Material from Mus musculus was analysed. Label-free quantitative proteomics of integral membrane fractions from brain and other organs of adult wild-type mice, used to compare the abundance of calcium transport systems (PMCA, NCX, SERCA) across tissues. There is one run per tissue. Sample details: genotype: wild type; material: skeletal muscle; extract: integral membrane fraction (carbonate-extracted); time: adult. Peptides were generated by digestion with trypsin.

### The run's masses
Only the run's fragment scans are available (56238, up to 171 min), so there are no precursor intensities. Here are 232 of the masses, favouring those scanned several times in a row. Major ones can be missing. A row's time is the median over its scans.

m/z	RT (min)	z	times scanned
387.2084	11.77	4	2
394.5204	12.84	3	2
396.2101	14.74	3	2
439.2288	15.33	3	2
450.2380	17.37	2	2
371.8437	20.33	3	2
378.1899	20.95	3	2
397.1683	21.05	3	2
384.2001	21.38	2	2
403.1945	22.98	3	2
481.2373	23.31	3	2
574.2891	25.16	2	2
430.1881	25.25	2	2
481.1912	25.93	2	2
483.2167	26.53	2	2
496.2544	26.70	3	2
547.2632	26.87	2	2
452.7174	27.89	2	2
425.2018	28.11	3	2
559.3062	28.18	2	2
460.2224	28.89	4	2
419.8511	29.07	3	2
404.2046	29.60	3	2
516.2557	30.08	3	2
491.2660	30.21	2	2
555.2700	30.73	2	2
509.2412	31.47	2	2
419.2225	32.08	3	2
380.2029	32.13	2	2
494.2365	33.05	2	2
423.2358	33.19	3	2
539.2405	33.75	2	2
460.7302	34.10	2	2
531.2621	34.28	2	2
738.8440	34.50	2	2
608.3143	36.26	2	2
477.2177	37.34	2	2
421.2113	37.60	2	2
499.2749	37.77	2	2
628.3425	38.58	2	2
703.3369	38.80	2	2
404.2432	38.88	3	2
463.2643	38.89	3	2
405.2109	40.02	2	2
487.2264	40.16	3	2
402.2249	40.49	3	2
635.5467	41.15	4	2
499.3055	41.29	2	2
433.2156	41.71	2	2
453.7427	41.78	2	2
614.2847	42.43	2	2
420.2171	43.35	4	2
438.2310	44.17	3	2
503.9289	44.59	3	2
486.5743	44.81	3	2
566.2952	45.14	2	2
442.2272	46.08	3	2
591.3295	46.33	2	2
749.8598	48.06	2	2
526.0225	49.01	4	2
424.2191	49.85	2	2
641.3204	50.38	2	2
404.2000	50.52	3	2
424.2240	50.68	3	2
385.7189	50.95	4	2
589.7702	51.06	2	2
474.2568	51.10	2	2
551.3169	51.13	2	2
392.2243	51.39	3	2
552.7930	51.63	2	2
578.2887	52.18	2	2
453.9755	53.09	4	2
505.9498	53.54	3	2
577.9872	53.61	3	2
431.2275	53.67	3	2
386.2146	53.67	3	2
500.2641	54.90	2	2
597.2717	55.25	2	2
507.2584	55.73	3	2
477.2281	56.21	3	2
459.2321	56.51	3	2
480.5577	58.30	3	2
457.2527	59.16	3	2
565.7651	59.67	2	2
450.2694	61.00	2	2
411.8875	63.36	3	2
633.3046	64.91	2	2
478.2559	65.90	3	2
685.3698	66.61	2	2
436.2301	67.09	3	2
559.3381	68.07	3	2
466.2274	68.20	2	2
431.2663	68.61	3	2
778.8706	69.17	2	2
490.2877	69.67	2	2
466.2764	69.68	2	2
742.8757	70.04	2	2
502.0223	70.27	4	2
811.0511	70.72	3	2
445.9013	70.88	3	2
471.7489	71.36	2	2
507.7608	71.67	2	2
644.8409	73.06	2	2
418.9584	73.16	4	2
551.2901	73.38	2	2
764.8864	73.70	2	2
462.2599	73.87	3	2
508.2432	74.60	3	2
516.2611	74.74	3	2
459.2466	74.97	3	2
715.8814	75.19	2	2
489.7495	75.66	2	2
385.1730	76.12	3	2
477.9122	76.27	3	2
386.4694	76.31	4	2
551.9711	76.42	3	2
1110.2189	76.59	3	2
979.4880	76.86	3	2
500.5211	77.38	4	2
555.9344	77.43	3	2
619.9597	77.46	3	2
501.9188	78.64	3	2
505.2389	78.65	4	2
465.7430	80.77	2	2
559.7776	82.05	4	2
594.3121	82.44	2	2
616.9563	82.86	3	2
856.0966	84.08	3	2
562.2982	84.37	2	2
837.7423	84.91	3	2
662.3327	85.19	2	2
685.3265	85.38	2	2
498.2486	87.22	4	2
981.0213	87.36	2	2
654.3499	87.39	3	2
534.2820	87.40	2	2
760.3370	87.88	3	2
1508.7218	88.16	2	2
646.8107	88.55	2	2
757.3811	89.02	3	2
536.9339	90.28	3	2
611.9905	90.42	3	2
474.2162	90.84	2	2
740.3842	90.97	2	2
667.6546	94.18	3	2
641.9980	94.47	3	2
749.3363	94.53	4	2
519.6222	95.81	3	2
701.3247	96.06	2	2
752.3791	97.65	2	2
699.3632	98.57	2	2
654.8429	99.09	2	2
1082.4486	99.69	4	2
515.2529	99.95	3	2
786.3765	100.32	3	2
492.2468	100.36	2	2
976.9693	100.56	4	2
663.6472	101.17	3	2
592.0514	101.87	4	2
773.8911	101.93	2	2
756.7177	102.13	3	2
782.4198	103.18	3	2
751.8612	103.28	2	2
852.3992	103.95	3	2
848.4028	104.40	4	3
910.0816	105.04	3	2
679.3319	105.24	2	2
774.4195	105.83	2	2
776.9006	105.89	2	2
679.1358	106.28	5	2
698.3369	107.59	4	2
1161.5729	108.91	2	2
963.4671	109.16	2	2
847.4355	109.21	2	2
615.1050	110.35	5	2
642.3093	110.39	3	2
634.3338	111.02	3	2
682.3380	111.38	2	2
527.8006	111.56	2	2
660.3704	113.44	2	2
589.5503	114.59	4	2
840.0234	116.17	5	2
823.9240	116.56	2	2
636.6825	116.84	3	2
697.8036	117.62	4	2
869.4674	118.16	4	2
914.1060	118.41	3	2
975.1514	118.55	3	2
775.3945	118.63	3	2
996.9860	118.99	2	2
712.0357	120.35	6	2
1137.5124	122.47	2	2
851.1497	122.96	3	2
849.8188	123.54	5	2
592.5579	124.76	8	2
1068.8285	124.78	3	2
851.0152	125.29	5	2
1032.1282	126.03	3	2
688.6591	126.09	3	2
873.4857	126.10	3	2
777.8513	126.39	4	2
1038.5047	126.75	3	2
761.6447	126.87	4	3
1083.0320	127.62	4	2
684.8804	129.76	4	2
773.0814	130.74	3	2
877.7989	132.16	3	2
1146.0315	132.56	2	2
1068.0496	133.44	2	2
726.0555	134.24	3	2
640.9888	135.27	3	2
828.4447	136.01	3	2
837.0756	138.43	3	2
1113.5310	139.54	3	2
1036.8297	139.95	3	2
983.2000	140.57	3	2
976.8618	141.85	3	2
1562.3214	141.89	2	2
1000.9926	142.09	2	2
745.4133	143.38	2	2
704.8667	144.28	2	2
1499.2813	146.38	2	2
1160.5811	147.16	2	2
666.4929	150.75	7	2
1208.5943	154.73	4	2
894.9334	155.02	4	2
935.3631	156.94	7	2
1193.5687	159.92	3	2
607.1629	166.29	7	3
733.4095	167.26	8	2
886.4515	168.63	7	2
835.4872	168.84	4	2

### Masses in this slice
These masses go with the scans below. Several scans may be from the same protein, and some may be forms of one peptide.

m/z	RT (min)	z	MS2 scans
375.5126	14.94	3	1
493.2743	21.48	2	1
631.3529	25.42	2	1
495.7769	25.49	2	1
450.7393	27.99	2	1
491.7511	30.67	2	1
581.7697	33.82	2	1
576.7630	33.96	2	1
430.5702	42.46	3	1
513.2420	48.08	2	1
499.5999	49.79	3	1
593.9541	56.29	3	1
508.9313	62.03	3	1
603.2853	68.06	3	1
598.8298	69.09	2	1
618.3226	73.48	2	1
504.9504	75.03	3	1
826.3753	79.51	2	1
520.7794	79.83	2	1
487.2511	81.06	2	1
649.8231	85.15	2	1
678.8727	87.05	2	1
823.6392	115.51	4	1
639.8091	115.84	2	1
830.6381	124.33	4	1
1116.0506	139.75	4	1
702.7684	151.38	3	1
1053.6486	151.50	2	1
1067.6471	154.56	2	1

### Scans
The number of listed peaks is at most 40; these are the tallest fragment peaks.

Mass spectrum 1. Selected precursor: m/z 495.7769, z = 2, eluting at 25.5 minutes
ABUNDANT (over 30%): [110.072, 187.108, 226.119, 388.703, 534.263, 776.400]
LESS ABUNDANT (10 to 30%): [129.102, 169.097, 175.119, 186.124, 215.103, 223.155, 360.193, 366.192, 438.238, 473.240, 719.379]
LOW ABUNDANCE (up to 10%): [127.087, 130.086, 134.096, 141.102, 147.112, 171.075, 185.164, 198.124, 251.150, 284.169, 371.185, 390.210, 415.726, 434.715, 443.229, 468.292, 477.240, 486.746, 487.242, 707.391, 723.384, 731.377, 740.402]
Assignment: HIQTVQHK, 0.45
From: Long-chain specific acyl-CoA dehydrogenase, mitochondrial (Acadl, P51174), if the peptide is right
Matched peaks: 110.072 [immonium H]; 129.102 [y1-H2O]; 130.086 [y1-NH3]; 147.112 [y1]; 223.155 [a2]; 251.150 [b2]; 284.169 [y2]; 707.391 [b6]; 723.384 [y6-NH3]; 740.402 [y6]

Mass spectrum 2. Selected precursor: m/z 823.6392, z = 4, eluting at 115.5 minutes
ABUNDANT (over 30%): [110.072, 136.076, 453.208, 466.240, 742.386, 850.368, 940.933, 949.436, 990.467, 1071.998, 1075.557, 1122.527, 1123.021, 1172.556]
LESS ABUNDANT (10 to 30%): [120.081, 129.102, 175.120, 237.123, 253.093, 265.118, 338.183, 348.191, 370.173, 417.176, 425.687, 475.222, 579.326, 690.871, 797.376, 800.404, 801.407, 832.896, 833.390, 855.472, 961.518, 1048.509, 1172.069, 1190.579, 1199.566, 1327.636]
Assignment: SLHDPDGQVVTYVSEAHEHDGYLYLGSFR, 0.99
From: Adipocyte plasma membrane-associated protein (Apmap, Q9D7N9)
Matched peaks: 110.072 [immonium H]; 120.081 [immonium F]; 136.076 [immonium Y]; 175.120 [y1]; 237.123 [int. TY-CO]; 253.093 [int. HD]; 265.118 [int. TY]; 338.183 [b3]; 417.176 [b8-NH3++]; 425.687 [b8++]; 453.208 [b4]; 466.240 [y4]; 475.222 [b9++]; 579.326 [y5]; 742.386 [y6]; 797.376 [y13++]; 832.896 [y14++]; 833.390 [y14++ isotope]; 850.368 [b8]; 855.472 [y7]; 940.933 [y16++]; 949.436 [b9]; 990.467 [y17++]; 1048.509 [b10]; 1071.998 [y18++]; 1075.557 [y9]; 1122.527 [y19++]; 1123.021 [y19++ isotope]; 1190.579 [y10]; 1327.636 [y11]

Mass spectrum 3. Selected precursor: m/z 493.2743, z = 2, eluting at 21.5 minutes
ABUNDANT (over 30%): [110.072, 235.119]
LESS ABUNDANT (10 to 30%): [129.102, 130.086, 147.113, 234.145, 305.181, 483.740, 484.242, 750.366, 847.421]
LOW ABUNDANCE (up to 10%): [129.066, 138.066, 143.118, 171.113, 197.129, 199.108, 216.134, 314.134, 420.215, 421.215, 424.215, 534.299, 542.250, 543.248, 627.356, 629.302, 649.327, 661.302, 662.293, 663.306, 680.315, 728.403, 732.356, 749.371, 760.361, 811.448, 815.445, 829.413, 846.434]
Assignment: KERPSGSPK, 0.35
From: EF-hand calcium-binding domain-containing protein 5 (Efcab5, A0JP43), if the peptide is right
Matched peaks: 129.102 [y1-H2O]; 130.086 [y1-NH3]; 147.113 [y1]; 420.215 [b8++]; 728.403 [y7]

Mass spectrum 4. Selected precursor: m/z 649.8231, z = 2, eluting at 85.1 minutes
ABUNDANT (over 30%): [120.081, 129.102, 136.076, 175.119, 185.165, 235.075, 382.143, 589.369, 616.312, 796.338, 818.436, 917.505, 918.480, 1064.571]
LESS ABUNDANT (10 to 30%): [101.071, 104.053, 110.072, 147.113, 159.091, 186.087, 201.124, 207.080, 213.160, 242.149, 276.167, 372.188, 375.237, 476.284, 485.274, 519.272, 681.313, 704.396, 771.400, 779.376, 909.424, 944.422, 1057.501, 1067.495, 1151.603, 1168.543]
Assignment: M[Oxidation]SFVNDLTVTR, 0.99
From: Adipocyte plasma membrane-associated protein (Apmap, Q9D7N9)
Matched peaks: 104.053 [immonium M]; 120.081 [immonium F]; 175.119 [y1]; 201.124 [int. TV]; 207.080 [a2]; 235.075 [b2]; 276.167 [y2]; 375.237 [y3]; 382.143 [b3]; 476.284 [y4]; 589.369 [y5]; 704.396 [y6]; 818.436 [y7]; 917.505 [y8]; 1064.571 [y9]; 1151.603 [y10]

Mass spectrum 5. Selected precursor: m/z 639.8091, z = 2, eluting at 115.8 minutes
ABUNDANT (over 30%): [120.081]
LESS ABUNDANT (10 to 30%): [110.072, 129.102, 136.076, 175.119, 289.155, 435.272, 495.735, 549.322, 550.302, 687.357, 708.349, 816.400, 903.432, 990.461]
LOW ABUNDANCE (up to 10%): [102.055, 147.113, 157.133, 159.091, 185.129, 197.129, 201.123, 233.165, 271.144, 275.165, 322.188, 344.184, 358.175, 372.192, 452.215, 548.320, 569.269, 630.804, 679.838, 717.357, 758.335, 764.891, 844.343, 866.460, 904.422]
Assignment: [Formyl]-IFSSEHDIFR, 0.85
From: Long-chain specific acyl-CoA dehydrogenase, mitochondrial (Acadl, P51174)
Matched peaks: 102.055 [immonium E]; 110.072 [immonium H]; 120.081 [immonium F]; 175.119 [y1]; 271.144 [b2-H2O]; 289.155 [b2]; 322.188 [y2]; 344.184 [y5++]; 358.175 [b3-H2O]; 435.272 [y3]; 452.215 [y7++]; 495.735 [y8++]; 550.302 [y4]; 569.269 [y9++]; 630.804 [precursor-H2O++]; 687.357 [y5]; 816.400 [y6]; 844.343 [b7]; 903.432 [y7]; 990.461 [y8]

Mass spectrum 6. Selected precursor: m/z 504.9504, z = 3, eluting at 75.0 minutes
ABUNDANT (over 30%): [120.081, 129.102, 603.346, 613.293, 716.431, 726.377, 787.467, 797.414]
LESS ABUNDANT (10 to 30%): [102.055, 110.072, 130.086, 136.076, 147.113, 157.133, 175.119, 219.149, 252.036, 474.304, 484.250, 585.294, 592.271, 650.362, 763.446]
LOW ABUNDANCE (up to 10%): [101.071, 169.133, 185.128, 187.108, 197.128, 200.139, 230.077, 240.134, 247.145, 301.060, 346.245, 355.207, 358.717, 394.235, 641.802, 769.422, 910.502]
Assignment: [Formyl]-RVAEELALEQAKK, 0.75
From: MICOS complex subunit Mic19 (Chchd3, Q9CRB9), if the peptide is right
Matched peaks: 101.071 [immonium Q]; 102.055 [immonium E]; 129.102 [y1-H2O]; 130.086 [y1-NH3]; 147.113 [y1]; 157.133 [int. LA-CO]; 185.128 [int. LA]; 200.139 [int. AK]; 346.245 [y3]; 355.207 [b3]; 358.717 [y6++]; 394.235 [y7++]; 474.304 [y4]; 484.250 [b4]; 585.294 [a5]; 603.346 [y5]; 613.293 [b5]; 716.431 [y6]; 726.377 [b6]; 769.422 [a7]; 787.467 [y7]; 797.414 [b7]; 910.502 [b8]

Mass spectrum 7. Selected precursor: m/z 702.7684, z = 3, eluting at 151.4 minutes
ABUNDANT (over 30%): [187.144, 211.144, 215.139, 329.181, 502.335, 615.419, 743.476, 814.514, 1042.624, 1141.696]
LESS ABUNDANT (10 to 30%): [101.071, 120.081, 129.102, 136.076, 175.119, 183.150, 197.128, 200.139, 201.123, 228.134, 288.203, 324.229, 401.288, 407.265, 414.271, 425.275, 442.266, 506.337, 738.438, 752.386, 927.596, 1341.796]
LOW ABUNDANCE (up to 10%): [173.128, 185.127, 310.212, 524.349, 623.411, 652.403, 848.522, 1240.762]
Assignment: TINIPLLTVVDLAQLTLLR, 0.99
From: Lysosome membrane protein 2 (Scarb2, O35114)
Matched peaks: 101.071 [immonium Q]; 173.128 [int. TV-CO]; 175.119 [y1]; 183.150 [int. IP-CO]; 185.127 [int. LA]; 187.144 [a2]; 197.128 [b2-H2O]; 200.139 [int. IN-CO]; 201.123 [int. TV]; 211.144 [int. IP]; 215.139 [b2]; 228.134 [int. IN]; 288.203 [y2]; 324.229 [int. IPL]; 329.181 [b3]; 401.288 [y3]; 414.271 [a4]; 425.275 [int. PLLT]; 442.266 [b4]; 502.335 [y4]; 615.419 [y5]; 623.411 [int. PLLTVV]; 652.403 [b6]; 743.476 [y6]; 814.514 [y7]; 848.522 [b8-H2O]; 927.596 [y8]; 1042.624 [y9]; 1141.696 [y10]; 1240.762 [y11]

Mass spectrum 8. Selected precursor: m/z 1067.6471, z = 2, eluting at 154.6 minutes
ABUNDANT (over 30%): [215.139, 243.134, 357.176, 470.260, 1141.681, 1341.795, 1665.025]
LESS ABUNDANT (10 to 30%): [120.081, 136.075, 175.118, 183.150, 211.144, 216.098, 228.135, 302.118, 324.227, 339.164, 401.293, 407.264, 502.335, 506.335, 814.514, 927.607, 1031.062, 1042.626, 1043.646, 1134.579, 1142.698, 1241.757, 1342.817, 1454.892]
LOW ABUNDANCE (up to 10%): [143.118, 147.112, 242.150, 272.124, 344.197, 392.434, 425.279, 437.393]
Relative to scan 7, this peptide measures about 28.00 Da heavier. The peaks in common include scan 7's y1, y4, y7, y8, y9 and y10. Moved by the same mass: that scan's b2 to 243.134, b3 to 357.176, b4 to 470.260.
Assignment: [Formyl]-TINIPLLTVVDLAQLTLLR, 0.65; alternatively T[Formyl]INIPLLTVVDLAQLTLLR, 0.20
These differ only in where the modification sits.
From: Lysosome membrane protein 2 (Scarb2, O35114)
Matched peaks, taking the likeliest candidate: 175.118 [y1]; 183.150 [int. IP-CO]; 211.144 [int. IP]; 215.139 [a2]; 228.135 [int. IN]; 242.150 [int. QL]; 243.134 [b2]; 324.227 [int. IPL]; 339.164 [b3-H2O]; 357.176 [b3]; 470.260 [b4]; 502.335 [y4]; 814.514 [y7]; 927.607 [y8]; 1042.626 [y9]; 1141.681 [y10]; 1341.795 [y12]; 1454.892 [y13]; 1665.025 [y15]

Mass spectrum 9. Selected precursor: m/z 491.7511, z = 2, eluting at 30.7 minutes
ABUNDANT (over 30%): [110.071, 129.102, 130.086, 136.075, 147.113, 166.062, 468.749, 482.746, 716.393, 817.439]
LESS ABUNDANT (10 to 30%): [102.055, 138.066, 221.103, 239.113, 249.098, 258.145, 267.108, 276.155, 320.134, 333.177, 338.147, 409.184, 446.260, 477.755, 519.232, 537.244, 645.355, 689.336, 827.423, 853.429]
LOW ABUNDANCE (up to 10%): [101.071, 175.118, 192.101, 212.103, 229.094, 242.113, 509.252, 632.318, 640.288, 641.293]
Assignment: HEALQQEK, 0.95
From: Semaphorin-4D (Sema4d, D3Z3P4)
Matched peaks: 101.071 [immonium Q]; 102.055 [immonium E]; 110.071 [immonium H]; 129.102 [y1-H2O]; 130.086 [y1-NH3]; 147.113 [y1]; 239.113 [a2]; 249.098 [b2-H2O]; 258.145 [y2-H2O]; 267.108 [b2]; 276.155 [y2]; 320.134 [b3-H2O]; 338.147 [b3]; 482.746 [precursor-H2O++]; 645.355 [y5]; 689.336 [b6-H2O]; 716.393 [y6]; 827.423 [y7-H2O]

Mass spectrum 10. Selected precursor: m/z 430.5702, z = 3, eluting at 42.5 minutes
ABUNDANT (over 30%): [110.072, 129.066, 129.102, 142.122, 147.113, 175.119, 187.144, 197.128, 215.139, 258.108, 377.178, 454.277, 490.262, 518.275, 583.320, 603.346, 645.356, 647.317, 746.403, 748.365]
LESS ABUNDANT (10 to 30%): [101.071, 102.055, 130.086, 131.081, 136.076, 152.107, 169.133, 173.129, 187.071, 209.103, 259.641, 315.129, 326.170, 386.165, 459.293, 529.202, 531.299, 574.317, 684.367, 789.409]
Assignment: unassigned

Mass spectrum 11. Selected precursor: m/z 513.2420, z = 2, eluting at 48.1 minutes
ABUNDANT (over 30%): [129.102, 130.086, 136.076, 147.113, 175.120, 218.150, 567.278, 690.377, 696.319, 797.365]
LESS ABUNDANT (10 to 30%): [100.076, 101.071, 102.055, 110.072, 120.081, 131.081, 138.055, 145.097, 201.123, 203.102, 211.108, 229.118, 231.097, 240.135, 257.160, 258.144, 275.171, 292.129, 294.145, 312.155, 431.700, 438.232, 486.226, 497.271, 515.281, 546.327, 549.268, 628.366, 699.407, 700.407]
Assignment: [Formyl]-VTTEEYQK, 0.85
From: MICOS complex subunit Mic19 (Chchd3, Q9CRB9)
Matched peaks: 100.076 [a1]; 101.071 [immonium Q]; 102.055 [immonium E]; 129.102 [y1-H2O]; 130.086 [y1-NH3]; 136.076 [immonium Y]; 147.113 [y1]; 201.123 [a2]; 203.102 [int. TT]; 211.108 [b2-H2O]; 229.118 [b2]; 231.097 [int. TE]; 257.160 [y2-H2O]; 258.144 [y2-NH3]; 275.171 [y2]; 292.129 [int. YQ]; 312.155 [b3-H2O]; 438.232 [y3]; 549.268 [y4-H2O]; 567.278 [y4]; 696.319 [y5]; 797.365 [y6]

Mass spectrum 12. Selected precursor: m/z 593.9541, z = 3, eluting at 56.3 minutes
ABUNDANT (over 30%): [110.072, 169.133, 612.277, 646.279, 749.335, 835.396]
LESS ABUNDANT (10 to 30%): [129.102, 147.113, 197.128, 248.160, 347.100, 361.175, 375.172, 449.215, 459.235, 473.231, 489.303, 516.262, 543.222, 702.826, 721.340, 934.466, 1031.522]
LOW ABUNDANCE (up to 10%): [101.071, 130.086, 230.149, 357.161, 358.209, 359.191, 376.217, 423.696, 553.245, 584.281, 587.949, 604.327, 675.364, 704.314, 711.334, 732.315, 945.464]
Assignment: RYEYHPVC[Carbamidomethyl]ADLQTK, 0.99
From: MICOS complex subunit Mic19 (Chchd3, Q9CRB9)
Matched peaks: 101.071 [immonium Q]; 110.072 [immonium H]; 129.102 [y1-H2O]; 130.086 [y1-NH3]; 147.113 [y1]; 169.133 [int. PV-CO]; 197.128 [int. PV]; 230.149 [y2-H2O]; 248.160 [y2]; 347.100 [int. C[Carbamidomethyl]AD]; 357.161 [int. PVC[Carbamidomethyl]]; 358.209 [y3-H2O]; 359.191 [y3-NH3]; 375.172 [b5++]; 376.217 [y3]; 423.696 [b6++]; 449.215 [b3]; 473.231 [b7++]; 489.303 [y4]; 516.262 [y9++]; 543.222 [int. PVC[Carbamidomethyl]AD]; 553.245 [b8++]; 584.281 [a4]; 587.949 [precursor-H2O+++]; 604.327 [y5]; 612.277 [b4]; 646.279 [b10++]; 675.364 [y6]; 702.826 [b11++]; 721.340 [a5]; 732.315 [b5-NH3]; 749.335 [b5]; 835.396 [y7]; 934.466 [y8]; 945.464 [b7]; 1031.522 [y9]

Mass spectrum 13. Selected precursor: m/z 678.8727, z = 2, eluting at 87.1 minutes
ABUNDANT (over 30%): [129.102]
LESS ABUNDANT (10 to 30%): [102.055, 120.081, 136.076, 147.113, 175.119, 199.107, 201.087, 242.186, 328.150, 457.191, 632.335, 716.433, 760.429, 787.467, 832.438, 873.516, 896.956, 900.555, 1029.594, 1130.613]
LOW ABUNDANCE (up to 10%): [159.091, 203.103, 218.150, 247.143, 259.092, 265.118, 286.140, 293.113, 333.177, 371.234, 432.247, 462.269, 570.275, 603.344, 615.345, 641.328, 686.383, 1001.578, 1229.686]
Assignment: [Formyl]-VAEELALEQAKK, 0.90
From: MICOS complex subunit Mic19 (Chchd3, Q9CRB9)
Matched peaks: 102.055 [immonium E]; 129.102 [y1-H2O]; 147.113 [y1]; 199.107 [b2]; 328.150 [b3]; 457.191 [b4]; 570.275 [b5]; 603.344 [y5]; 615.345 [y11++]; 716.433 [y6]; 787.467 [y7]; 900.555 [y8]; 1029.594 [y9]; 1229.686 [y11]

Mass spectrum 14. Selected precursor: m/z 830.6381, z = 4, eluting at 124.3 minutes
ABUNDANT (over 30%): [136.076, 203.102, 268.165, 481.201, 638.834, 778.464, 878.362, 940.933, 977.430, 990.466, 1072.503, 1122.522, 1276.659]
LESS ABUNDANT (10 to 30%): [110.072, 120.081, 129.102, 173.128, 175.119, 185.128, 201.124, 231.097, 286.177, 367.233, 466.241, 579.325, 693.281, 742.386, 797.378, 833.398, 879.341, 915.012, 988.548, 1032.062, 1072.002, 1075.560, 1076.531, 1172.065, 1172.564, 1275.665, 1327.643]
Assignment: [Formyl]-SLHDPDGQVVTYVSEAHEHDGYLYLGSFR, 0.45; alternatively S[Formyl]LHDPDGQVVTYVSEAHEHDGYLYLGSFR, 0.25
These differ only in where the modification sits.
From: Adipocyte plasma membrane-associated protein (Apmap, Q9D7N9), if the peptide is right
Matched peaks, taking the likeliest candidate: 110.072 [immonium H]; 120.081 [immonium F]; 136.076 [immonium Y]; 175.119 [y1]; 201.124 [a2]; 466.241 [y4]; 481.201 [b4]; 579.325 [y5]; 693.281 [b6]; 742.386 [y6]; 797.378 [y13++]; 878.362 [b8]; 940.933 [y16++]; 977.430 [b9]; 990.466 [y17++]; 1072.002 [y18++]; 1072.503 [y18++ isotope]; 1075.560 [y9]; 1122.522 [y19++]; 1172.065 [y20++]; 1172.564 [y10-H2O]; 1327.643 [y11]

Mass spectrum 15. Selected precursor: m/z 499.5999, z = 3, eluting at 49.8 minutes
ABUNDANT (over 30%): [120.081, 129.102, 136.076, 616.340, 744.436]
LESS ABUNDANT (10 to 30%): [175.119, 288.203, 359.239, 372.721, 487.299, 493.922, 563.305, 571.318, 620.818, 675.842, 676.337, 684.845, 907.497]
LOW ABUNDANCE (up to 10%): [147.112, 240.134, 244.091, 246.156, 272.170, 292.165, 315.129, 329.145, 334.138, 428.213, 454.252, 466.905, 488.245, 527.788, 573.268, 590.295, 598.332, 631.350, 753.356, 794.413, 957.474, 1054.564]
Assignment: KQDAFYKEQLAR, 0.99
From: MICOS complex subunit Mic19 (Chchd3, Q9CRB9)
Matched peaks: 120.081 [b2-H2O++]; 136.076 [immonium Y]; 175.119 [y1]; 240.134 [b2-NH3]; 244.091 [int. QD]; 246.156 [y2]; 292.165 [int. YK]; 315.129 [int. QDA]; 334.138 [int. DAF]; 359.239 [y3]; 372.721 [y6++]; 454.252 [y7++]; 487.299 [y4]; 493.922 [precursor-NH3+++]; 527.788 [y8++]; 563.305 [y9++]; 573.268 [b5-NH3]; 590.295 [b5]; 598.332 [y5-H2O]; 616.340 [y5]; 620.818 [y10++]; 675.842 [y11-H2O++]; 676.337 [y11-NH3++]; 684.845 [y11++]; 744.436 [y6]; 753.356 [b6]; 907.497 [y7]; 1054.564 [y8]

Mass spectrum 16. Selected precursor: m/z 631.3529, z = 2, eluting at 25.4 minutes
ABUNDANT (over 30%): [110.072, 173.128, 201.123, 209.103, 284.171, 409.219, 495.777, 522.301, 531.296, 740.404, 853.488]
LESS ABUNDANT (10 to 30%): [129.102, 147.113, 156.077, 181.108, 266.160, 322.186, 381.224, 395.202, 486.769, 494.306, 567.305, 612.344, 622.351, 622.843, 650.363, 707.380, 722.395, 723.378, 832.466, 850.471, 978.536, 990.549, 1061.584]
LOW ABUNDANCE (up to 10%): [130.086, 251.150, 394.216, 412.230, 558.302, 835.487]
Assignment: TVAHIQTVQHK, 0.99
From: Long-chain specific acyl-CoA dehydrogenase, mitochondrial (Acadl, P51174)
Matched peaks: 110.072 [immonium H]; 129.102 [y1-H2O]; 130.086 [y1-NH3]; 147.113 [y1]; 173.128 [a2]; 181.108 [int. AH-CO]; 201.123 [b2]; 209.103 [int. AH]; 251.150 [int. HI]; 266.160 [y2-H2O]; 284.171 [y2]; 322.186 [int. AHI]; 381.224 [a4]; 395.202 [y3-NH3]; 409.219 [b4]; 412.230 [y3]; 486.769 [y8-H2O++]; 494.306 [a5]; 495.777 [y8++]; 522.301 [b5]; 531.296 [y9++]; 558.302 [b10++]; 612.344 [y5]; 622.351 [precursor-H2O++]; 622.843 [precursor-NH3++]; 650.363 [b6]; 722.395 [y6-H2O]; 723.378 [y6-NH3]; 740.404 [y6]; 832.466 [b8-H2O]; 850.471 [b8]; 853.488 [y7]; 978.536 [b9]; 990.549 [y8]; 1061.584 [y9]

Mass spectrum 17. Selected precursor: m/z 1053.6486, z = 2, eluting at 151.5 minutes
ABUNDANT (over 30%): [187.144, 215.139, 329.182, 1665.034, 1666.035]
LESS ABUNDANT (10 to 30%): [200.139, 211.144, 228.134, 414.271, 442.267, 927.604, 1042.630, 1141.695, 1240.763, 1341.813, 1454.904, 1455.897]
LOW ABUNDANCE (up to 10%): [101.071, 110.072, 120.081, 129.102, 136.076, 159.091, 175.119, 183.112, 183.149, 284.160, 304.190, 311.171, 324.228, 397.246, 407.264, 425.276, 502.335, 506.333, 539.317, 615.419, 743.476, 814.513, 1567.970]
Same neutral mass as scan 7, in a different charge state and at about the same time. Shared peaks include that scan's y4, y5, y6, y7, y8, y9, y10 and y11.
Assignment: TINIPLLTVVDLAQLTLLR, 0.99
From: Lysosome membrane protein 2 (Scarb2, O35114)
Matched peaks: 101.071 [immonium Q]; 175.119 [y1]; 183.149 [int. IP-CO]; 187.144 [a2]; 200.139 [int. IN-CO]; 211.144 [int. IP]; 215.139 [b2]; 228.134 [int. IN]; 311.171 [b3-H2O]; 324.228 [int. IPL]; 329.182 [b3]; 414.271 [a4]; 425.276 [int. PLLT]; 442.267 [b4]; 502.335 [y4]; 539.317 [b5]; 615.419 [y5]; 743.476 [y6]; 814.513 [y7]; 927.604 [y8]; 1042.630 [y9]; 1141.695 [y10]; 1240.763 [y11]; 1341.813 [y12]; 1454.904 [y13]; 1455.897 [y13 isotope]; 1567.970 [y14]; 1665.034 [y15]; 1666.035 [y15 isotope]

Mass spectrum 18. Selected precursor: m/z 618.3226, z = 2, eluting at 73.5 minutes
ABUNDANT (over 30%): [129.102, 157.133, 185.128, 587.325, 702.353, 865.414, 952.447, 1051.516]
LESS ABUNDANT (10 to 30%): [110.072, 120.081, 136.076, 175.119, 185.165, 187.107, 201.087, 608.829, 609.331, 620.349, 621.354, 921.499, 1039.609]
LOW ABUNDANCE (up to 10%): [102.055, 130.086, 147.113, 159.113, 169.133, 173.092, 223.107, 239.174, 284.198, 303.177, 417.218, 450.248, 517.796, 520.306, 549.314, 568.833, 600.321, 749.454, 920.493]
Assignment: ALVSYDGLNQR, 0.99
From: Mammalian ependymin-related protein 1 (Epdr1, Q99M71)
Matched peaks: 136.076 [immonium Y]; 157.133 [a2]; 159.113 [int. VS-CO]; 175.119 [y1]; 185.128 [b2]; 187.107 [int. VS]; 284.198 [b3]; 303.177 [y2]; 417.218 [y3]; 587.325 [y5]; 702.353 [y6]; 865.414 [y7]; 952.447 [y8]; 1051.516 [y9]

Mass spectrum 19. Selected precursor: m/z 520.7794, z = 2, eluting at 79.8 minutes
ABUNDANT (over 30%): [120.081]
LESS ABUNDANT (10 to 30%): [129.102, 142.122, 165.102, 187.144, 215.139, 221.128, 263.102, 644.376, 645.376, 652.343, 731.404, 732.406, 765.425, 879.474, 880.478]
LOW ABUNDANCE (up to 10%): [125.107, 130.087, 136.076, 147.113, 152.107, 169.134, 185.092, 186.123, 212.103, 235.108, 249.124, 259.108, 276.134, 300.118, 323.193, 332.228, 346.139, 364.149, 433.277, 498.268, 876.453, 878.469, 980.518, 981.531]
Assignment: FQINTYVR, 0.90
From: Lysosome membrane protein 2 (Scarb2, O35114)
Matched peaks: 120.081 [immonium F]; 136.076 [immonium Y]; 259.108 [b2-NH3]; 276.134 [b2]; 652.343 [y5]; 765.425 [y6]; 876.453 [y7-NH3]
Likely interfering peptide: LTFDTTFSPNTGKK/3 at m/z 519.60, with 147.113 [y1]; 215.139 [b2]; 332.228 [y3]; 433.277 [y4]; 644.376 [y6]; 731.404 [y7]; 878.469 [y8]

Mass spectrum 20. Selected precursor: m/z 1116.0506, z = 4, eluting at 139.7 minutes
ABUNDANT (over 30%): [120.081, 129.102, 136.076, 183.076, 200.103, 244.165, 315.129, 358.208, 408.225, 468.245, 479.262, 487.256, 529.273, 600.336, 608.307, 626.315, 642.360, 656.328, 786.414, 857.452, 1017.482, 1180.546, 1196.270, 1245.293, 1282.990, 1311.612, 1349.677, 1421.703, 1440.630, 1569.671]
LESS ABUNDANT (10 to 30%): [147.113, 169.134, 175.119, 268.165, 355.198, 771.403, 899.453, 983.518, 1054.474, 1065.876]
Assignment: AQDTAELFFEDVRLPANALLGEENKGFYYLM[Oxidation]QELPQER, 0.60
From: Long-chain specific acyl-CoA dehydrogenase, mitochondrial (Acadl, P51174), if the peptide is right
Matched peaks: 120.081 [immonium F]; 136.076 [immonium Y]; 175.119 [y1]; 183.076 [b2-NH3]; 200.103 [b2]; 315.129 [b3]; 408.225 [int. LFF]; 468.245 [int. QELP]; 529.273 [y4]; 642.360 [y5]; 771.403 [y6]; 899.453 [y7]; 1180.546 [y19++]; 1421.703 [y11-CH4SO]

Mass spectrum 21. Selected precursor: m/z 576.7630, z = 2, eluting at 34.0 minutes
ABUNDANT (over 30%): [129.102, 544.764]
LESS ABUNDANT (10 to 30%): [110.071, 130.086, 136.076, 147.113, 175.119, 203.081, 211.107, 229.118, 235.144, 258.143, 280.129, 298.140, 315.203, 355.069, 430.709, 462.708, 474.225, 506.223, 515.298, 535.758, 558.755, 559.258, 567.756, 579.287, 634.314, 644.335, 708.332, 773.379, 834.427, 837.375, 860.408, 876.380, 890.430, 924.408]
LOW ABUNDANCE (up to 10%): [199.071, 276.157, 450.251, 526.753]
Assignment: [Formyl]-ISSEEERM[Oxidation]K, 0.90
From: MICOS complex subunit Mic19 (Chchd3, Q9CRB9)
Matched peaks: 129.102 [y1-H2O]; 130.086 [y1-NH3]; 147.113 [y1]; 211.107 [b2-H2O]; 229.118 [b2]; 298.140 [b3-H2O]; 430.709 [y7-CH4SO++]; 450.251 [y3]; 462.708 [y7++]; 474.225 [y8-CH4SO++]; 506.223 [y8++]; 544.764 [precursor-CH4SO++]; 567.756 [precursor-H2O++]; 579.287 [y4]; 644.335 [y5-CH4SO]; 708.332 [y5]; 773.379 [y6-CH4SO]; 837.375 [y6]; 860.408 [y7-CH4SO]; 924.408 [y7]

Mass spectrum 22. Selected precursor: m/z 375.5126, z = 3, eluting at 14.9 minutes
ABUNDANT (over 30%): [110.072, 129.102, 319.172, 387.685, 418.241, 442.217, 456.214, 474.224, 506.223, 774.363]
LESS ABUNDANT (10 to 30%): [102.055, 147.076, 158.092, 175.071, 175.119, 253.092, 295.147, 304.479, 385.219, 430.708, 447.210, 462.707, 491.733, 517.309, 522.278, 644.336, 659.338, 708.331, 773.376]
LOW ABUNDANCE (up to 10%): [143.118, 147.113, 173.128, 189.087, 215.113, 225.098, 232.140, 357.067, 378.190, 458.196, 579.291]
Compared with scan 21, the neutral mass is about 28.00 Da lighter. The peaks in common include scan 21's y1, y4, y5, y7++ and y8++.
Assignment: ISSEEERM[Oxidation]K, 0.90
From: MICOS complex subunit Mic19 (Chchd3, Q9CRB9)
Matched peaks: 102.055 [immonium E]; 129.102 [y1-H2O]; 147.113 [y1]; 173.128 [a2]; 430.708 [y7-CH4SO++]; 462.707 [y7++]; 474.224 [y8-CH4SO++]; 506.223 [y8++]; 579.291 [y4]; 644.336 [y5-CH4SO]; 708.331 [y5]; 773.376 [y6-CH4SO]
Likely interfering peptide: RVEHHDHAVVSGR/4 at m/z 375.44, with 175.119 [y1]; 232.140 [y2]; 319.172 [y3]; 385.219 [b3]; 418.241 [y4]; 517.309 [y5]; 522.278 [b4]; 659.338 [b5]; 774.363 [b6]

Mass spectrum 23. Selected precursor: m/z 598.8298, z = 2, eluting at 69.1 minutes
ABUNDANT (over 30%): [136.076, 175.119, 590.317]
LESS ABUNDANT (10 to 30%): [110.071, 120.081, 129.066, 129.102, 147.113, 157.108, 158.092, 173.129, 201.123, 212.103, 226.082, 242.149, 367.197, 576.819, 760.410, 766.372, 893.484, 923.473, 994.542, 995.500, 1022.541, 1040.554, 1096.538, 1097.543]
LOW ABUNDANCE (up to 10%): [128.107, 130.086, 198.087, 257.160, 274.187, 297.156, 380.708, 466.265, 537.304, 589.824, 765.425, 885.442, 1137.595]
Assignment: RFQINTYVR, 0.99
From: Lysosome membrane protein 2 (Scarb2, O35114)
Matched peaks: 120.081 [immonium F]; 136.076 [immonium Y]; 157.108 [y1-H2O]; 158.092 [y1-NH3]; 175.119 [y1]; 242.149 [int. QI]; 257.160 [y2-NH3]; 274.187 [y2]; 380.708 [b6++]; 589.824 [precursor-H2O++]; 590.317 [precursor-NH3++]; 760.410 [b6]; 765.425 [y6]; 893.484 [y7]; 923.473 [b7]; 994.542 [a8]; 1022.541 [b8]; 1040.554 [y8]

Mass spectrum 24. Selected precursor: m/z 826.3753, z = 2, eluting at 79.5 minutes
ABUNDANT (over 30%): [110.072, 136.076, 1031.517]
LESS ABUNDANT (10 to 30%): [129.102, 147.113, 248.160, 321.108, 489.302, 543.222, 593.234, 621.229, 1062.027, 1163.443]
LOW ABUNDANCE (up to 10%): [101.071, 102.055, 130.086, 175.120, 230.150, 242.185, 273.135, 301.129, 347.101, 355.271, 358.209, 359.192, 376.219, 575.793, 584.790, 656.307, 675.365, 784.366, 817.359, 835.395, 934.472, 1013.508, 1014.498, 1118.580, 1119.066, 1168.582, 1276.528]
Against scan 12, the neutral mass is about 128.10 Da lighter. Shared peaks include scan 12's y1, y2, y3, y4, y6, y7, y8 and y9. Shifted by that mass: that scan's b3 to 321.108 (b2 here), b5 to 621.229 (b4 here).
Assignment: [Formyl]-YEYHPVC[Carbamidomethyl]ADLQTK, 0.85
From: MICOS complex subunit Mic19 (Chchd3, Q9CRB9)
Matched peaks: 101.071 [immonium Q]; 102.055 [immonium E]; 110.072 [immonium H]; 129.102 [y1-H2O]; 130.086 [y1-NH3]; 136.076 [immonium Y]; 147.113 [y1]; 230.150 [y2-H2O]; 248.160 [y2]; 273.135 [int. YH-CO]; 301.129 [int. YH]; 321.108 [b2]; 347.101 [int. C[Carbamidomethyl]AD]; 358.209 [y3-H2O]; 359.192 [y3-NH3]; 376.219 [y3]; 489.302 [y4]; 543.222 [int. PVC[Carbamidomethyl]AD]; 575.793 [y10-H2O++]; 584.790 [y10++]; 593.234 [a4]; 621.229 [b4]; 656.307 [int. PVC[Carbamidomethyl]ADL]; 675.365 [y6]; 835.395 [y7]; 934.472 [y8]; 1013.508 [y9-H2O]; 1014.498 [y9-NH3]; 1031.517 [y9]; 1163.443 [b9]; 1168.582 [y10]; 1276.528 [b10]

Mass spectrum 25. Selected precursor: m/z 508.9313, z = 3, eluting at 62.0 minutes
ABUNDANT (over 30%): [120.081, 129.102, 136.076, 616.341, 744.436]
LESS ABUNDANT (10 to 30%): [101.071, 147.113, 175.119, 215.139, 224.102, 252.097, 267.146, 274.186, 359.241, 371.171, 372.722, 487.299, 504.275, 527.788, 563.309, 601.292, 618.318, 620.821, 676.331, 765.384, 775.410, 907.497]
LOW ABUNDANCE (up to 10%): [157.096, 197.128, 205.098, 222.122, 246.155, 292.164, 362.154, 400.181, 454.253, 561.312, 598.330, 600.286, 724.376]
Compared with scan 15, the neutral mass is about 27.99 Da heavier. Shared peaks include that scan's y5, y6, y6++, y7, y7++, y8++, y9++ and y10++.
Assignment: [Formyl]-KQDAFYKEQLAR, 0.75; alternatively K[Formyl]QDAFYKEQLAR, 0.10
These differ only in where the modification sits.
From: MICOS complex subunit Mic19 (Chchd3, Q9CRB9)
Matched peaks, taking the likeliest candidate: 101.071 [immonium Q]; 120.081 [immonium F]; 129.102 [a1]; 136.076 [immonium Y]; 157.096 [b1]; 175.119 [y1]; 246.155 [y2]; 267.146 [b2-H2O]; 292.164 [int. YK]; 359.241 [y3]; 372.722 [y6++]; 400.181 [b3]; 454.253 [y7++]; 487.299 [y4]; 527.788 [y8++]; 563.309 [y9++]; 598.330 [y5-H2O]; 616.341 [y5]; 620.821 [y10++]; 676.331 [y11-NH3++]; 744.436 [y6]; 907.497 [y7]

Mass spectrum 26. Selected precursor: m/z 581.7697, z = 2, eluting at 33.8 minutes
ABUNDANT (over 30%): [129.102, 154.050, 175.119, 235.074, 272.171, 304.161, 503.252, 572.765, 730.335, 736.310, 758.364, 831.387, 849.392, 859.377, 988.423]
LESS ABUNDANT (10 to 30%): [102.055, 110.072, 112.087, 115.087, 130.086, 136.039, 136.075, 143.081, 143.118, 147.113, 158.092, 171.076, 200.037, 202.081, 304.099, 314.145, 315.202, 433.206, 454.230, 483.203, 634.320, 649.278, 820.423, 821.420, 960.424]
Assignment: [Formyl]-ERISSEEER, 0.70
From: MICOS complex subunit Mic19 (Chchd3, Q9CRB9), if the peptide is right
Matched peaks: 102.055 [immonium E]; 112.087 [immonium R-NH3]; 158.092 [y1-NH3]; 175.119 [y1]; 304.161 [y2]; 314.145 [b2]; 433.206 [y3]; 503.252 [y8++]; 572.765 [precursor-H2O++]; 649.278 [y5]; 730.335 [b6]; 736.310 [y6]; 831.387 [y7-H2O]; 849.392 [y7]; 859.377 [b7]; 960.424 [a8]; 988.423 [b8]

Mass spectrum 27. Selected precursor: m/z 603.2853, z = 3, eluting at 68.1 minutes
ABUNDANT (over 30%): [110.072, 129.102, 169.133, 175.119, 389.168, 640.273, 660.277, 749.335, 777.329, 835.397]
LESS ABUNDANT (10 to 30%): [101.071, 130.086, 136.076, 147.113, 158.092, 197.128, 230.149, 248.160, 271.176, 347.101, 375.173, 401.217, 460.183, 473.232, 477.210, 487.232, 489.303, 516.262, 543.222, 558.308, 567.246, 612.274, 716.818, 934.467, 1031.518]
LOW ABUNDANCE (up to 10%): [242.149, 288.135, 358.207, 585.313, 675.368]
Relative to scan 12, this peptide measures about 27.99 Da heavier. Recurring here: that scan's y1, y2, y4, y6, y7, y8, y9 and y9++. Moved by the same mass, divided by the ion's charge: that scan's b3 to 477.210, b4 to 640.273, b5 to 777.329, b5++ to 389.168, b7++ to 487.232.
Assignment: [Formyl]-RYEYHPVC[Carbamidomethyl]ADLQTK, 0.85
From: MICOS complex subunit Mic19 (Chchd3, Q9CRB9)
Matched peaks: 101.071 [immonium Q]; 110.072 [immonium H]; 129.102 [y1-H2O]; 130.086 [y1-NH3]; 136.076 [immonium Y]; 147.113 [y1]; 169.133 [int. PV-CO]; 197.128 [int. PV]; 230.149 [y2-H2O]; 242.149 [int. LQ]; 248.160 [y2]; 347.101 [int. C[Carbamidomethyl]AD]; 358.207 [y3-H2O]; 389.168 [b5++]; 460.183 [b3-NH3]; 477.210 [b3]; 487.232 [b7++]; 489.303 [y4]; 516.262 [y9++]; 543.222 [int. PVC[Carbamidomethyl]AD]; 567.246 [b8++]; 612.274 [a4]; 640.273 [b4]; 660.277 [b10++]; 675.368 [y6]; 716.818 [b11++]; 749.335 [a5]; 777.329 [b5]; 835.397 [y7]; 934.467 [y8]; 1031.518 [y9]

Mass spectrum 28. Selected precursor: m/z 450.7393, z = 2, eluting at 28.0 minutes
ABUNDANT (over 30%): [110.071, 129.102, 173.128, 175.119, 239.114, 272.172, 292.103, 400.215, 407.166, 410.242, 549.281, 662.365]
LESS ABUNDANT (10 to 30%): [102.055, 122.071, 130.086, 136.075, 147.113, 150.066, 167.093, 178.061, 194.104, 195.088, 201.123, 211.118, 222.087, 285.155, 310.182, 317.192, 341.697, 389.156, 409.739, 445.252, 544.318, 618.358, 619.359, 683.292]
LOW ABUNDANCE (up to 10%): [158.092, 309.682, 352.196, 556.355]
Assignment: THIC[Propionamide]VTR, 0.70
From: Long-chain specific acyl-CoA dehydrogenase, mitochondrial (Acadl, P51174), if the peptide is right
Matched peaks: 110.071 [immonium H]; 158.092 [y1-NH3]; 175.119 [y1]; 211.118 [a2]; 239.114 [b2]; 352.196 [b3]; 400.215 [y6++]; 549.281 [y4]; 662.365 [y5]

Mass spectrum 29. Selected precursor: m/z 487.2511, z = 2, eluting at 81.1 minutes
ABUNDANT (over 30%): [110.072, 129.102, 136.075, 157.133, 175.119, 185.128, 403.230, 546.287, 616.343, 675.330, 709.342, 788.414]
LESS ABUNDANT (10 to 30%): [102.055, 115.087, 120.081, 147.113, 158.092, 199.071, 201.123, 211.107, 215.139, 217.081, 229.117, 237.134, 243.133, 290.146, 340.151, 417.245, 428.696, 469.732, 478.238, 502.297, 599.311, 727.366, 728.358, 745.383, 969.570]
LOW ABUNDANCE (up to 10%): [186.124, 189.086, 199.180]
Assignment: [Formyl]-LSENVIDR, 0.80; alternatively LS[Formyl]ENVIDR, 0.05
These differ only in where the modification sits.
From: MICOS complex subunit Mic19 (Chchd3, Q9CRB9)
Matched peaks, taking the likeliest candidate: 102.055 [immonium E]; 158.092 [y1-NH3]; 175.119 [y1]; 201.123 [a2]; 211.107 [b2-H2O]; 229.117 [b2]; 290.146 [y2]; 340.151 [b3-H2O]; 403.230 [y3]; 502.297 [y4]; 599.311 [y5-NH3]; 616.343 [y5]; 727.366 [y6-H2O]; 728.358 [y6-NH3]; 745.383 [y6]

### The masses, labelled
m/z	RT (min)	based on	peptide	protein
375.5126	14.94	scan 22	ISSEEERM[Oxidation]K	Chchd3
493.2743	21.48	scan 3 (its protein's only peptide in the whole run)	KERPSGSPK (only a guess)	Efcab5, if the peptide is right (rests on one peptide)
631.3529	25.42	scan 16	TVAHIQTVQHK	Acadl
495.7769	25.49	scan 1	HIQTVQHK (only a guess)	Acadl, if the peptide is right
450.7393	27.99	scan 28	THIC[Propionamide]VTR (uncertain)	Acadl, if the peptide is right
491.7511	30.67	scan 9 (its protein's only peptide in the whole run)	HEALQQEK	Sema4d (rests on one peptide)
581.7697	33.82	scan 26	[Formyl]-ERISSEEER (uncertain)	Chchd3, if the peptide is right
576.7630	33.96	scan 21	[Formyl]-ISSEEERM[Oxidation]K	Chchd3
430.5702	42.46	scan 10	no label	-
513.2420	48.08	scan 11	[Formyl]-VTTEEYQK	Chchd3
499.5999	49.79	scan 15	KQDAFYKEQLAR	Chchd3
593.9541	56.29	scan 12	RYEYHPVC[Carbamidomethyl]ADLQTK	Chchd3
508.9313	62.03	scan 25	[Formyl]-KQDAFYKEQLAR (site uncertain)	Chchd3
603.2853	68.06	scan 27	[Formyl]-RYEYHPVC[Carbamidomethyl]ADLQTK	Chchd3
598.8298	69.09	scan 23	RFQINTYVR	Scarb2
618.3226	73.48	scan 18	ALVSYDGLNQR	Epdr1
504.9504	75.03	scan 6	[Formyl]-RVAEELALEQAKK (uncertain)	Chchd3, if the peptide is right
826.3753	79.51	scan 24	[Formyl]-YEYHPVC[Carbamidomethyl]ADLQTK	Chchd3
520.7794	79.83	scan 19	FQINTYVR	Scarb2
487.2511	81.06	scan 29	[Formyl]-LSENVIDR (site uncertain)	Chchd3
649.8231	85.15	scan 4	M[Oxidation]SFVNDLTVTR	Apmap
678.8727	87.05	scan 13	[Formyl]-VAEELALEQAKK	Chchd3
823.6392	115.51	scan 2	SLHDPDGQVVTYVSEAHEHDGYLYLGSFR	Apmap
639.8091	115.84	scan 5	[Formyl]-IFSSEHDIFR	Acadl
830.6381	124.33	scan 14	[Formyl]-SLHDPDGQVVTYVSEAHEHDGYLYLGSFR (only a guess)	Apmap, if the peptide is right
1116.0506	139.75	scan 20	AQDTAELFFEDVRLPANALLGEENKGFYYLM[Oxidation]QELPQER (uncertain)	Acadl, if the peptide is right
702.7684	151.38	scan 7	TINIPLLTVVDLAQLTLLR	Scarb2
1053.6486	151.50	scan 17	TINIPLLTVVDLAQLTLLR	Scarb2
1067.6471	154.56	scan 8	[Formyl]-TINIPLLTVVDLAQLTLLR (site uncertain)	Scarb2

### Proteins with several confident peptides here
- Scans 2 and 4: 2 peptides of Adipocyte plasma membrane-associated protein (Apmap, Q9D7N9). These scans cover residues 196-206 and 375-403 of its 415 residues. Scan 14 may belong here too.
- Scans 5 and 16: 2 peptides of Long-chain specific acyl-CoA dehydrogenase, mitochondrial (Acadl, P51174). These scans cover residues 52-61 and 323-333 of its 430 residues. Scans 1, 20 and 28 may belong here too.
- Scans 7, 8, 17, 19 and 23: 3 peptides of Lysosome membrane protein 2 (Scarb2, O35114). These scans cover residues 135-153 and 382-390 of its 478 residues.
- Scans 11, 12, 13, 15, 21, 22, 24, 25, 27 and 29: 7 peptides of MICOS complex subunit Mic19 (Chchd3, Q9CRB9). These scans cover residues 28-35, 66-77, 111-119, 136-147, 158-165 and 176-189 of its 227 residues. Scans 6 and 26 may belong here too.